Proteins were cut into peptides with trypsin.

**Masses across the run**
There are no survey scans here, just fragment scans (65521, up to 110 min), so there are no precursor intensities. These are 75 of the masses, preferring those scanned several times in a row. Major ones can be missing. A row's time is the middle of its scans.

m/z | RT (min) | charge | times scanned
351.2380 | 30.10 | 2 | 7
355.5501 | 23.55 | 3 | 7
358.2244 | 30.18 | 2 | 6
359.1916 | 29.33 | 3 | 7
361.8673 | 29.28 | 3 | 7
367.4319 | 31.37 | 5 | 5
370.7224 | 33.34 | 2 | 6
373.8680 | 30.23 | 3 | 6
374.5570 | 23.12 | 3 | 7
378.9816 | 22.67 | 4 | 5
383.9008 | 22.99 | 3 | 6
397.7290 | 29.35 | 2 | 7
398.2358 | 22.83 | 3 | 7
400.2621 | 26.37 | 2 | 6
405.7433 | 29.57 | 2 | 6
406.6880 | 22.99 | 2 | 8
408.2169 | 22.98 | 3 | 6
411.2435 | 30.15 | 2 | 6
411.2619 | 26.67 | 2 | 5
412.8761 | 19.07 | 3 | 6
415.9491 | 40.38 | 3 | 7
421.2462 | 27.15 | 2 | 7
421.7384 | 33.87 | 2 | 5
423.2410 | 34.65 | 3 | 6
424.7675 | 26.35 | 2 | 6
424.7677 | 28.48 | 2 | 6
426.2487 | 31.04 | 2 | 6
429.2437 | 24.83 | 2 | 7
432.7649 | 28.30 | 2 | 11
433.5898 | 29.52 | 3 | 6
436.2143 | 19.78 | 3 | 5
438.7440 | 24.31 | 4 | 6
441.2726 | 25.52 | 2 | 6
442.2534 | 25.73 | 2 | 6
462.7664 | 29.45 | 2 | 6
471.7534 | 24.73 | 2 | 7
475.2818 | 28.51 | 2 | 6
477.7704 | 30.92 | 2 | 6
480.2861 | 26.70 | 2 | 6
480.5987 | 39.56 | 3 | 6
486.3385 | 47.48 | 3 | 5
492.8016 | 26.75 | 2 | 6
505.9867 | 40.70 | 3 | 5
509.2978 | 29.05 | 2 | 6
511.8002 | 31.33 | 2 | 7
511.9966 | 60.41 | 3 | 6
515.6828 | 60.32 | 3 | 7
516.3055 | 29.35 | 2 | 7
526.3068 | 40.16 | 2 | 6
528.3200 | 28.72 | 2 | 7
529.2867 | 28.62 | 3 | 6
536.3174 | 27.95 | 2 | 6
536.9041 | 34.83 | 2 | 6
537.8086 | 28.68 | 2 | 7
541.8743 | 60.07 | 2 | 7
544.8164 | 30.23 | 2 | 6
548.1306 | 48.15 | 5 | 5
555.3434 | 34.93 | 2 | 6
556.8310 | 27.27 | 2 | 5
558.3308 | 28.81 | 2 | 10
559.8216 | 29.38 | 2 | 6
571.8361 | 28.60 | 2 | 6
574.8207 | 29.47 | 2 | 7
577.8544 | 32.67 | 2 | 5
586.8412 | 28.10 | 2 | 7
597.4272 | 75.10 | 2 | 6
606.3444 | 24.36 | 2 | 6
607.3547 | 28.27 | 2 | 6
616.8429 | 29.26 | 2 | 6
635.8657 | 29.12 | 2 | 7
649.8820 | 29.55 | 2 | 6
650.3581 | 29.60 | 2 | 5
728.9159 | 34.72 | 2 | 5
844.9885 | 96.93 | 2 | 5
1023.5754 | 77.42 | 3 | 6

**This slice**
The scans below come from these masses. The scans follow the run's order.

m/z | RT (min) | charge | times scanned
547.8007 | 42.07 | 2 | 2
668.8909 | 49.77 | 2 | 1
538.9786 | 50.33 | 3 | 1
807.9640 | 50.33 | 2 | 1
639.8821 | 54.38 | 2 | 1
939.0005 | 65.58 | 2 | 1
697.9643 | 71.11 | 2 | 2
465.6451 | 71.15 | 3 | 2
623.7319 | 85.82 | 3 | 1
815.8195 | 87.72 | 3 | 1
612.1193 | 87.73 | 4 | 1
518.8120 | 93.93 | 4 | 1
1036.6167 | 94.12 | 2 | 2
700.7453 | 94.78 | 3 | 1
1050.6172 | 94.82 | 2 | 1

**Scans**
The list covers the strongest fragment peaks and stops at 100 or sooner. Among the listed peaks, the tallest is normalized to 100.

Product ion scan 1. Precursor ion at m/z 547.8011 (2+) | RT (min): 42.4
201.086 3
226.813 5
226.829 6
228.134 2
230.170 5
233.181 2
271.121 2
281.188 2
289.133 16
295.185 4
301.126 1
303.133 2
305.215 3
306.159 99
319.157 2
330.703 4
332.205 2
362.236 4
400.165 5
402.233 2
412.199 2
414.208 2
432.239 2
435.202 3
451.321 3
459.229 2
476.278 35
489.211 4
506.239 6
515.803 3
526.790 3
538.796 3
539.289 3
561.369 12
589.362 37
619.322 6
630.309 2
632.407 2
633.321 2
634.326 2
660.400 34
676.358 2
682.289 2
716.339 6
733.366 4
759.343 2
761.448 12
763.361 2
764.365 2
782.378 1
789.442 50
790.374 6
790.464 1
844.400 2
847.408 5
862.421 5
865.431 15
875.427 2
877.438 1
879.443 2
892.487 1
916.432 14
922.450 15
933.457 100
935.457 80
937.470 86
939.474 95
Call: (tmtpro)-GNIAEMR (99%)
Fragment matches: {"y2": 306.159, "y3": 435.202, "y4": 506.239, "y5": 619.322, "y6": 733.366, "b1": 362.236, "b2": 476.278, "b3": 589.362, "b4": 660.400, "b5": 789.442, "y2-NH3": 289.133, "y4-NH3": 489.211, "y6-NH3": 716.339, "a3": 561.369, "a4": 632.407, "a5": 761.448, "precursor-H2O^2+": 538.796, "precursor-NH3^2+": 539.289, "intact tag": 305.215}

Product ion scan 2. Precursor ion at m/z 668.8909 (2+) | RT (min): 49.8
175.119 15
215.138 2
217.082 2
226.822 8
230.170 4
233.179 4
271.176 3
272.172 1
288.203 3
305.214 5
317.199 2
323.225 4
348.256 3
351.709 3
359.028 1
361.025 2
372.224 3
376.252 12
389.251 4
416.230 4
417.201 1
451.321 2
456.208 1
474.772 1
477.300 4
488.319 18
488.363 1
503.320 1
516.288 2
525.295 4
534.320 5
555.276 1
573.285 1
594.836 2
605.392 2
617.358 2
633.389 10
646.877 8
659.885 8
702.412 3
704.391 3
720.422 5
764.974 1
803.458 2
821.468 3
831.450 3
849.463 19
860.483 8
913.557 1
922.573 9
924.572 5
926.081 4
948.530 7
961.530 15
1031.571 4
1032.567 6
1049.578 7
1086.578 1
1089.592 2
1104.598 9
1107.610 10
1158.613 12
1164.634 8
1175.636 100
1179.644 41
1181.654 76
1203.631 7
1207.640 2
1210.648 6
Call: (tmtpro)-ATGVSEVTIR (99%)
Fragment matches: {"y1": 175.119, "y2": 288.203, "y3": 389.251, "y4": 488.319, "y5": 617.358, "y6": 704.391, "y7": 803.458, "y8": 860.483, "y9": 961.530, "b1": 376.252, "b2": 477.300, "b3": 534.320, "b4": 633.389, "b5": 720.422, "b6": 849.463, "b7": 948.530, "b8": 1049.578, "y2-NH3": 271.176, "y3-NH3": 372.224, "b5-H2O": 702.412, "b6-H2O": 831.450, "b8-H2O": 1031.571, "a1": 348.256, "a4": 605.392, "a6": 821.468, "precursor-H2O^2+": 659.885, "int(SEVT)": 417.201, "intact tag": 305.214}

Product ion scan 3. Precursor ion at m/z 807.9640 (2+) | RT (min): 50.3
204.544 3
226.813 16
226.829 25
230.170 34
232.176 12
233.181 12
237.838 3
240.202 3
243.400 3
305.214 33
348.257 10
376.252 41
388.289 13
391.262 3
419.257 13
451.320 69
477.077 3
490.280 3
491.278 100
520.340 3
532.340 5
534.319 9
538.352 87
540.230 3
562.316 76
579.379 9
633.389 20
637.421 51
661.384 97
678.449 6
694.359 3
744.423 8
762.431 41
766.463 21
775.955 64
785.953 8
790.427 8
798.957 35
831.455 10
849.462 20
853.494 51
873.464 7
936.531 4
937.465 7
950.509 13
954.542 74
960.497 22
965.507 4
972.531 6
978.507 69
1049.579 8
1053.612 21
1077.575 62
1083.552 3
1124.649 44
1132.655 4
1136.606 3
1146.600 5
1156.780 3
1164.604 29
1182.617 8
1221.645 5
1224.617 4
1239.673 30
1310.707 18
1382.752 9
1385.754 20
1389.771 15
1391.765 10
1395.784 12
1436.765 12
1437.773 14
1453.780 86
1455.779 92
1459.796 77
Call: (tmtpro)-ADAVTSEVSK(tmtpro) (99%)
Fragment matches: {"y1": 451.320, "y2": 538.352, "y3": 637.421, "y4": 766.463, "y5": 853.494, "y6": 954.542, "y7": 1053.612, "y8": 1124.649, "y9": 1239.673, "b1": 376.252, "b2": 491.278, "b3": 562.316, "b4": 661.384, "b5": 762.431, "b6": 849.462, "b7": 978.507, "b8": 1077.575, "b9": 1164.604, "y2-H2O": 520.340, "y6-H2O": 936.531, "b5-H2O": 744.423, "b6-H2O": 831.455, "b7-H2O": 960.497, "b9-H2O": 1146.600, "a1": 348.257, "a3": 534.319, "a4": 633.389, "a7": 950.509, "a8": 1049.579, "a9": 1136.606, "precursor-H2O^2+": 798.957, "intact tag": 305.214}

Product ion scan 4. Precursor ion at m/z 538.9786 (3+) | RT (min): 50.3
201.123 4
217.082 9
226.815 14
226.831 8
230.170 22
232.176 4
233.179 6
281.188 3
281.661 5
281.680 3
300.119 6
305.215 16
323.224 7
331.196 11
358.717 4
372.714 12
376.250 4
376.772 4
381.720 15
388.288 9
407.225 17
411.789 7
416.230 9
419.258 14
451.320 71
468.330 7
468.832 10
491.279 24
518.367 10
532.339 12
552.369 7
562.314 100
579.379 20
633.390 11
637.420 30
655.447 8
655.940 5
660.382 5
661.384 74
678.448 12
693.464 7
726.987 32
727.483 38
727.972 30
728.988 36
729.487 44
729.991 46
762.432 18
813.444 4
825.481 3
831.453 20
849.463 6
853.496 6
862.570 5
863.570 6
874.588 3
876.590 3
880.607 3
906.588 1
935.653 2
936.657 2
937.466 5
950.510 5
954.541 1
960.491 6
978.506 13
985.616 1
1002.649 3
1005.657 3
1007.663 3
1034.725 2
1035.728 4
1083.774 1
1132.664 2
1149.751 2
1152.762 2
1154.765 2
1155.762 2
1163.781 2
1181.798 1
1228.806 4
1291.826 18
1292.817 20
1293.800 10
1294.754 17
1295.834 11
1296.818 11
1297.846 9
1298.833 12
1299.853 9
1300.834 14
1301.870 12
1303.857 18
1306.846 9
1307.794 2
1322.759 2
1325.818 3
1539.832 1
Same neutral mass as scan 3, at another charge and at about the same time. The peaks in common include scan 3's b4, b5, b6, b7, y1, y3, y5 and y6.
Call: (tmtpro)-ADAVTSEVSK(tmtpro) (99%)
Fragment matches: {"y1": 451.320, "y3": 637.420, "y5": 853.496, "y6": 954.541, "b1": 376.250, "b2": 491.279, "b3": 562.314, "b4": 661.384, "b5": 762.432, "b6": 849.463, "b7": 978.506, "b6-H2O": 831.453, "b7-H2O": 960.491, "a4": 633.390, "a7": 950.510, "intact tag": 305.215}

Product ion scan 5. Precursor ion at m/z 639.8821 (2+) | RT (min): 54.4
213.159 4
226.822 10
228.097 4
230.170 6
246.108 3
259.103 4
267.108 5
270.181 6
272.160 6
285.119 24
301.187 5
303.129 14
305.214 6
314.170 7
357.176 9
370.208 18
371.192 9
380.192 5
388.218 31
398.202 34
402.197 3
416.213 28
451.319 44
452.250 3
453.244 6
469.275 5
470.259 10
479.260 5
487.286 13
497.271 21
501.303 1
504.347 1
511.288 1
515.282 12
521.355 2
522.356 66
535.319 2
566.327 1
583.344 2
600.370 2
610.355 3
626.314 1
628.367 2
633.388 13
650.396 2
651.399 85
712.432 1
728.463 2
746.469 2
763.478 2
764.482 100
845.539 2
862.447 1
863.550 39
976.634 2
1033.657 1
Call: SGTGLVIEAK(tmtpro) (95%); SGTGIVIEAK(tmtpro) (5%)
Fragment matches under the best match: {"y1": 451.319, "y2": 522.356, "y3": 651.399, "y4": 764.482, "y5": 863.550, "y6": 976.634, "y7": 1033.657, "b3": 246.108, "b4": 303.129, "b5": 416.213, "b6": 515.282, "b7": 628.367, "y2-H2O": 504.347, "y3-H2O": 633.388, "y4-H2O": 746.469, "y5-H2O": 845.539, "b3-H2O": 228.097, "b4-H2O": 285.119, "b5-H2O": 398.202, "b6-H2O": 497.271, "b7-H2O": 610.355, "a5": 388.218, "a6": 487.286, "a7": 600.370, "int(LV)": 213.159, "int(GLV)": 270.181, "int(TGL)": 272.160, "int(IEA)": 314.170, "intact tag": 305.214}

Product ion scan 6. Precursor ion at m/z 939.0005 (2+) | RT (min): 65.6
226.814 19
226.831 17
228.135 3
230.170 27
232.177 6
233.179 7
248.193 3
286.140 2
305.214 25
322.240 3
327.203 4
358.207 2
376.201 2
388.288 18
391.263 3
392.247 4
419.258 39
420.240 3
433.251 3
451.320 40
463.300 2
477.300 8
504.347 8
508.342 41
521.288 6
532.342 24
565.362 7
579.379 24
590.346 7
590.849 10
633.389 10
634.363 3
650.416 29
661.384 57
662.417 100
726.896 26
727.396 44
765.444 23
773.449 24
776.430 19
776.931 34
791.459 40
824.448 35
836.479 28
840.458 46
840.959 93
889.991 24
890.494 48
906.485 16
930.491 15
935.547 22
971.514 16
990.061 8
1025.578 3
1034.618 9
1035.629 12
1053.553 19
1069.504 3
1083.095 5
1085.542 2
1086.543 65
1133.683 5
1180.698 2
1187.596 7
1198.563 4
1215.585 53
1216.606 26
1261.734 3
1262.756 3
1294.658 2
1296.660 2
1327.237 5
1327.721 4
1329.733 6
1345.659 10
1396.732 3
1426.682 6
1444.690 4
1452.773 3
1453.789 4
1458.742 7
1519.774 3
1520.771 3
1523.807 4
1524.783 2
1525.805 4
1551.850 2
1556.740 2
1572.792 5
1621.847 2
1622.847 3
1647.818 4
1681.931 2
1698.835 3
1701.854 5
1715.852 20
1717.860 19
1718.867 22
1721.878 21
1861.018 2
Call: (tmtpro)-NLEYFDEPNK(tmtpro) (99%)
Fragment matches: {"y1": 451.320, "y2": 565.362, "y3": 662.417, "y4": 791.459, "y5": 906.485, "y6": 1053.553, "y7": 1216.606, "y8": 1345.659, "y9": 1458.742, "b1": 419.258, "b2": 532.342, "b3": 661.384, "b4": 824.448, "b5": 971.514, "b6": 1086.543, "b7": 1215.585, "b9": 1426.682, "y4-H2O": 773.449, "b7-NH3": 1198.563, "a1": 391.263, "a2": 504.347, "a3": 633.389, "a7": 1187.596, "precursor-NH3^2+": 930.491, "intact tag": 305.214}
Probable co-eluting peptide: (tmtpro)-SEK(tmtpro)PESGEVQVVVADAAGK(tmtpro) [z=3] - y2 508.342, b2 521.288, y3 579.379, y4 650.416, y5 765.444, y6 836.479, y7 935.547, y8 1034.618, y9 1133.683, b8 1452.773, b9 1551.850

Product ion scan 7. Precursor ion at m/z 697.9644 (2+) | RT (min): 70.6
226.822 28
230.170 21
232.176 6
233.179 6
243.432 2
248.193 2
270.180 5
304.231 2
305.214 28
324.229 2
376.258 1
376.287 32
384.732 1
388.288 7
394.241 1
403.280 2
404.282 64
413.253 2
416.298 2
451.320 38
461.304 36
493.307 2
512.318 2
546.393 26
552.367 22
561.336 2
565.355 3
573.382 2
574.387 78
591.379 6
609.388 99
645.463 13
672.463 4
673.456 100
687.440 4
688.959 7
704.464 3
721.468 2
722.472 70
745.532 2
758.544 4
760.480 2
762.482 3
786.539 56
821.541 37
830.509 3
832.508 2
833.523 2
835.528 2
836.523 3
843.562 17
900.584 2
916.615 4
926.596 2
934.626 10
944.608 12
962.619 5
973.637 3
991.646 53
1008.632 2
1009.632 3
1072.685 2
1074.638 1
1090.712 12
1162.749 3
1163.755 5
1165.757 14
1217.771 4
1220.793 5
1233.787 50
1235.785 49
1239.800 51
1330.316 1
Call: (tmtpro)-VGLVIGTK(tmtpro) (99%)
Fragment matches: {"y1": 451.320, "y2": 552.367, "y3": 609.388, "y4": 722.472, "y5": 821.541, "y6": 934.626, "y7": 991.646, "b1": 404.282, "b2": 461.304, "b3": 574.387, "b4": 673.456, "b5": 786.539, "b6": 843.562, "b7": 944.608, "y3-H2O": 591.379, "y4-H2O": 704.464, "y6-H2O": 916.615, "y7-H2O": 973.637, "b7-H2O": 926.596, "a1": 376.287, "a3": 546.393, "a4": 645.463, "a5": 758.544, "precursor-H2O^2+": 688.959, "int(GLV)": 270.180, "intact tag": 305.214}

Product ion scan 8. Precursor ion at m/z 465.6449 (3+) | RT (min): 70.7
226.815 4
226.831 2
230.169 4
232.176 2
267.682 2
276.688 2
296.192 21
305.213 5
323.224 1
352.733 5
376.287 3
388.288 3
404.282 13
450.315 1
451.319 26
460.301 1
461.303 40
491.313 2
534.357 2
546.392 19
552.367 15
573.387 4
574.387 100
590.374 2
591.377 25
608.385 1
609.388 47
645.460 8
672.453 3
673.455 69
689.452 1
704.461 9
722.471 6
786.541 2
The same neutral mass as scan 7, at another charge and at about the same time. Recurring here: scan 7's b2, b3, b4, b5, y1, y2, y3 and y4.
Call: (tmtpro)-VGLVIGTK(tmtpro) (99%)
Fragment matches: {"y1": 451.319, "y2": 552.367, "y2^2+": 276.688, "y3": 609.388, "y4": 722.471, "b1": 404.282, "b2": 461.303, "b3": 574.387, "b4": 673.455, "b5": 786.541, "y2-H2O": 534.357, "y2-H2O^2+": 267.682, "y3-H2O": 591.377, "y3-H2O^2+": 296.192, "y4-H2O": 704.461, "y4-H2O^2+": 352.733, "a1": 376.287, "a3": 546.392, "a4": 645.460, "intact tag": 305.213}

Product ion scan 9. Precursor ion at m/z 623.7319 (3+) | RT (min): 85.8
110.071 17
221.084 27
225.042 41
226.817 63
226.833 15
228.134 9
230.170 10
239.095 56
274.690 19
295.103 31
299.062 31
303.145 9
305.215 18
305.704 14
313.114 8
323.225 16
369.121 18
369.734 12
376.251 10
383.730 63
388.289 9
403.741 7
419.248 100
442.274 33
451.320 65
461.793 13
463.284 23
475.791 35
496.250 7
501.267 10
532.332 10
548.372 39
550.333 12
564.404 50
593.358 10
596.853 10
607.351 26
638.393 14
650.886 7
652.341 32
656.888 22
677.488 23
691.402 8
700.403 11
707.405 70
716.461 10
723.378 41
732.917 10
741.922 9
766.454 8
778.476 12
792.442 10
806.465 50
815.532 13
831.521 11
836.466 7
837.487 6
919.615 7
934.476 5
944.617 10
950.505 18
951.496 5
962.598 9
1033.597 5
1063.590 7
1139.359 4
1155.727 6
Call: (tmtpro)-HPVQALLEIIK(tmtpro) (99%)
Fragment matches: {"y1": 451.320, "y2": 564.404, "y3": 677.488, "y5": 919.615, "b1": 442.274, "b3": 638.393, "b4": 766.454, "b4^2+": 383.730, "b5": 837.487, "b5^2+": 419.248, "b6^2+": 475.791, "b7^2+": 532.332, "b8^2+": 596.853, "H immonium": 110.071, "intact tag": 305.215}

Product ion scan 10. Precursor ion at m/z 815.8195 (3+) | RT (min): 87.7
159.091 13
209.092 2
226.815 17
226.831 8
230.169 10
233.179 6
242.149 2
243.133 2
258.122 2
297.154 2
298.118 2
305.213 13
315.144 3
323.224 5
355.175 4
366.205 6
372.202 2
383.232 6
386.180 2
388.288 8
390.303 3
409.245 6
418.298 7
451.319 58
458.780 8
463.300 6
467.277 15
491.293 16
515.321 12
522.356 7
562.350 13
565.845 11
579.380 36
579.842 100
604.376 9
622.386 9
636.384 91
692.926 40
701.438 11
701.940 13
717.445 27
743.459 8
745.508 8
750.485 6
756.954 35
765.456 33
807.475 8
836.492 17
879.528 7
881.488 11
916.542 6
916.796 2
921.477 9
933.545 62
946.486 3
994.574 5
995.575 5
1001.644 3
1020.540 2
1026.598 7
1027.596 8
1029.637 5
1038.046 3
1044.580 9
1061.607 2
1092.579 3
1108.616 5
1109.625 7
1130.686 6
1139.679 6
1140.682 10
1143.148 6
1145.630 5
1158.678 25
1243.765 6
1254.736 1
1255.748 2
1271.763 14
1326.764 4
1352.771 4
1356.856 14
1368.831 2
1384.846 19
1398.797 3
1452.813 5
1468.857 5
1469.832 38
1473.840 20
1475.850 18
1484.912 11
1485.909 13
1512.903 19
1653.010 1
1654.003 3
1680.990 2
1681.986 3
Call: (tmtpro)-RLNEVIELLQPAWQK(tmtpro) (98%)
Fragment matches: {"y1": 451.319, "y2": 579.380, "y3": 765.456, "y3^2+": 383.232, "y4": 836.492, "y5": 933.545, "y5^2+": 467.277, "y6": 1061.607, "b4^2+": 409.245, "b5^2+": 458.780, "b6": 1029.637, "b6^2+": 515.321, "b7": 1158.678, "b7^2+": 579.842, "b8": 1271.763, "b8^2+": 636.384, "b9": 1384.846, "b9^2+": 692.926, "b10": 1512.903, "b10^2+": 756.954, "b12": 1680.990, "y2-NH3": 562.350, "y6-NH3": 1044.580, "y9-H2O": 1398.797, "b8-NH3": 1254.736, "a6": 1001.644, "a7": 1130.686, "a8": 1243.765, "a9": 1356.856, "a10": 1484.912, "int(LQ)": 242.149, "int(IE)": 243.133, "int(AW)": 258.122, "int(QPA)": 297.154, "int(WQ)": 315.144, "int(PAW)": 355.175, "int(AWQ)": 386.180, "W immonium": 159.091, "intact tag": 305.213, "b8-NH3 isotope": 1255.748, "a10 isotope": 1485.909, "b12 isotope": 1681.986}

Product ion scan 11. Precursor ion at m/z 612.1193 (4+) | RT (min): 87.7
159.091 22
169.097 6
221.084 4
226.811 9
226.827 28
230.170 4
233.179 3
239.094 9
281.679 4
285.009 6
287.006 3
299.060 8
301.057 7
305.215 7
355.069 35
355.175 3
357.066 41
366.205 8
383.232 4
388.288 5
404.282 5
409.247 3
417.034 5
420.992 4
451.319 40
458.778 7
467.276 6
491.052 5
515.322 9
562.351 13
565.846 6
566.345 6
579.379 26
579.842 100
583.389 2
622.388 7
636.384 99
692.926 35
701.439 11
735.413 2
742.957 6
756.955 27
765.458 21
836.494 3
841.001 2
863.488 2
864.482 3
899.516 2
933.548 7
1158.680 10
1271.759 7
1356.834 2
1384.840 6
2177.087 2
Same neutral mass as scan 10, at another charge and at about the same time. Shared peaks include that scan's b10^2+, y1, y2, y3, y3^2+, y4, y5 and y5^2+.
Call: (tmtpro)-RLNEVIELLQPAWQK(tmtpro) (99%)
Fragment matches: {"y1": 451.319, "y2": 579.379, "y3": 765.458, "y3^2+": 383.232, "y4": 836.494, "y5": 933.548, "y5^2+": 467.276, "b4^2+": 409.247, "b5^2+": 458.778, "b6^2+": 515.322, "b7": 1158.680, "b7^2+": 579.842, "b8": 1271.759, "b8^2+": 636.384, "b9": 1384.840, "b9^2+": 692.926, "b10^2+": 756.955, "b12^2+": 841.001, "y2-NH3": 562.351, "y2-NH3^2+": 281.679, "int(PA)": 169.097, "int(PAW)": 355.175, "W immonium": 159.091, "intact tag": 305.215}

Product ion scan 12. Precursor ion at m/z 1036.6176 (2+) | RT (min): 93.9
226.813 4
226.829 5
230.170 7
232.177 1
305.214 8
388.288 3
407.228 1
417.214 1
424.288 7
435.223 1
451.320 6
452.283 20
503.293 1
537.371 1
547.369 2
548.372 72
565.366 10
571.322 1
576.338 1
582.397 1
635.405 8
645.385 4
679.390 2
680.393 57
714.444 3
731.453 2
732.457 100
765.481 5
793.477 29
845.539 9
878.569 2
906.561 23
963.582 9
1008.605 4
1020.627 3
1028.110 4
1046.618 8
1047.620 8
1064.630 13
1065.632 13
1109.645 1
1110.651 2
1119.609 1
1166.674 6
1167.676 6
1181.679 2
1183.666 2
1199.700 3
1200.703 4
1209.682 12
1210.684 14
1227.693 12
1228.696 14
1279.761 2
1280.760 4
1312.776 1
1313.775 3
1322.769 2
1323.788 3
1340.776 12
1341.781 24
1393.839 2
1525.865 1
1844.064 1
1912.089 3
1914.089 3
Call: (tmtpro)-FLDILGTYIPSPK(tmtpro) (99%)
Fragment matches: {"y1": 451.320, "y2": 548.372, "y3": 635.405, "y4": 732.457, "y5": 845.539, "y6": 1008.605, "y7": 1109.645, "y8": 1166.674, "y9": 1279.761, "b1": 452.283, "b2": 565.366, "b3": 680.393, "b4": 793.477, "b5": 906.561, "b6": 963.582, "b7": 1064.630, "b8": 1227.693, "b9": 1340.776, "y4-H2O": 714.444, "b7-H2O": 1046.618, "b8-H2O": 1209.682, "b9-H2O": 1322.769, "a1": 424.288, "a2": 537.371, "a4": 765.481, "a5": 878.569, "a8": 1199.700, "a9": 1312.776, "precursor-NH3^2+": 1028.110, "int(LGTY)": 435.223, "intact tag": 305.214, "b7-H2O isotope": 1047.620, "b7 isotope": 1065.632, "y7 isotope": 1110.651, "y8 isotope": 1167.676, "a8 isotope": 1200.703, "b8-H2O isotope": 1210.684, "b8 isotope": 1228.696, "y9 isotope": 1280.760}

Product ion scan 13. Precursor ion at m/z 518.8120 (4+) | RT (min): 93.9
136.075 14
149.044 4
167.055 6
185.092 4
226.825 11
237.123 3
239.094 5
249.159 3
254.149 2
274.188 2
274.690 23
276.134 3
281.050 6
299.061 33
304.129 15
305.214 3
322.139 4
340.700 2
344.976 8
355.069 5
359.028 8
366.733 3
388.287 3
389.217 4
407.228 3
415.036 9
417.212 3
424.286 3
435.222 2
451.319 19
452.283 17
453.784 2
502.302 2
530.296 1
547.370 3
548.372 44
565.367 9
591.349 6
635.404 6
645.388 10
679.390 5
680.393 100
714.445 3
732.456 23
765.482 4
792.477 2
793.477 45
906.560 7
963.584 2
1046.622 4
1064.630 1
Same neutral mass as scan 12, in a different charge state and at about the same time. Recurring here: scan 12's b4, b5, b6, b7, y1, y2, y3 and y4.
Call: (tmtpro)-FLDILGTYIPSPK(tmtpro) (99%)
Fragment matches: {"y1": 451.319, "y2": 548.372, "y2^2+": 274.690, "y3": 635.404, "y4": 732.456, "y4^2+": 366.733, "b1": 452.283, "b2": 565.367, "b3": 680.393, "b4": 793.477, "b5": 906.560, "b6": 963.584, "b7": 1064.630, "y4-H2O": 714.445, "b7-H2O": 1046.622, "a1": 424.286, "a4": 765.482, "int(PS)": 185.092, "int(GTY-H2O)": 304.129, "int(GTY)": 322.139, "int(LGTY)": 435.222, "Y immonium": 136.075, "intact tag": 305.214}

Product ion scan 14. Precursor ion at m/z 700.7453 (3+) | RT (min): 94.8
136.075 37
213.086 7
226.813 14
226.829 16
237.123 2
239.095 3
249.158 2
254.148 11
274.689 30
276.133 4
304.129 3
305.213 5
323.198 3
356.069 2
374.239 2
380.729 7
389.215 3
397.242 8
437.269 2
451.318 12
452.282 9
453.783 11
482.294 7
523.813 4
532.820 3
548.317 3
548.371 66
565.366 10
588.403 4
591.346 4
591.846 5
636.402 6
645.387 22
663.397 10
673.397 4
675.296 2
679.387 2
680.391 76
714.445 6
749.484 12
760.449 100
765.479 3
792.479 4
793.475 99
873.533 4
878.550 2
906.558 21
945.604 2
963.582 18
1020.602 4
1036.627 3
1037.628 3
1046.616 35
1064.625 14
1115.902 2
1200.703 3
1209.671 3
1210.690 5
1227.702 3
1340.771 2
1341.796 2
Compared with scan 12, the neutral mass is about 27.99 Da heavier. Recurring here: scan 12's b3, b4, b5, b6, b7, b9, y1 and y2. Shifted by that mass: that scan's y3 to 663.397, y4 to 760.449, y5 to 873.533.
Call: (tmtpro)-FLDILGTYIPS(fo)PK(tmtpro) (90%)
Fragment matches: {"y1": 451.318, "y2": 548.371, "y2^2+": 274.689, "y3": 663.397, "y4": 760.449, "y4^2+": 380.729, "y5": 873.533, "y5^2+": 437.269, "b1": 452.282, "b2": 565.366, "b3": 680.391, "b4": 793.475, "b5": 906.558, "b6": 963.582, "b7": 1064.625, "b9": 1340.771, "y3-H2O": 645.387, "y3-H2O^2+": 323.198, "b7-H2O": 1046.616, "b8-H2O": 1209.671, "a4": 765.479, "a7": 1036.627, "int(PS(fo))": 213.086, "Y immonium": 136.075, "intact tag": 305.213, "a7 isotope": 1037.628}

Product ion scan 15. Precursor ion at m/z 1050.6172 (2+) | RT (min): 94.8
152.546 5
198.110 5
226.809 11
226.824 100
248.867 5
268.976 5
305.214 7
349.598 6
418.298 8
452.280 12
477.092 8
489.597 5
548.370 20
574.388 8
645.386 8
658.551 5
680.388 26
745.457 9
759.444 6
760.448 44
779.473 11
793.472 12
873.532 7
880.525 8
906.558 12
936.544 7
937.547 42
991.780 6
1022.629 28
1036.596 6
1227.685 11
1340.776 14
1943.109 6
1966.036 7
Same neutral mass as scan 14, at another charge and at about the same time. The peaks in common include scan 14's b1, b3, b4, b5, b9, y2, y4 and y5.
Call: (tmtpro)-FLDILGTYIPS(fo)PK(tmtpro) (90%)
Fragment matches: {"y2": 548.370, "y4": 760.448, "y5": 873.532, "y6": 1036.596, "b1": 452.280, "b3": 680.388, "b4": 793.472, "b5": 906.558, "b8": 1227.685, "b9": 1340.776, "y3-H2O": 645.386, "intact tag": 305.214}

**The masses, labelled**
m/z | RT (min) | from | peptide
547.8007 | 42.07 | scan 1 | (tmtpro)-GNIAEMR
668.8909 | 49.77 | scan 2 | (tmtpro)-ATGVSEVTIR
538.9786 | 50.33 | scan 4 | (tmtpro)-ADAVTSEVSK(tmtpro)
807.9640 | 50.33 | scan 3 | (tmtpro)-ADAVTSEVSK(tmtpro)
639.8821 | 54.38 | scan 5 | SGTGLVIEAK(tmtpro)
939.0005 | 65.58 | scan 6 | (tmtpro)-NLEYFDEPNK(tmtpro)
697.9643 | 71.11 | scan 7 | (tmtpro)-VGLVIGTK(tmtpro)
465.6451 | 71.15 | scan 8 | (tmtpro)-VGLVIGTK(tmtpro)
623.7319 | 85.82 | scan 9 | (tmtpro)-HPVQALLEIIK(tmtpro)
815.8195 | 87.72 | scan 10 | (tmtpro)-RLNEVIELLQPAWQK(tmtpro)
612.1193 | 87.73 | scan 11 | (tmtpro)-RLNEVIELLQPAWQK(tmtpro)
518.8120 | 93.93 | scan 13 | (tmtpro)-FLDILGTYIPSPK(tmtpro)
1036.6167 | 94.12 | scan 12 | (tmtpro)-FLDILGTYIPSPK(tmtpro)
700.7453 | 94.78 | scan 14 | (tmtpro)-FLDILGTYIPS(fo)PK(tmtpro)
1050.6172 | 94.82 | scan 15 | (tmtpro)-FLDILGTYIPS(fo)PK(tmtpro)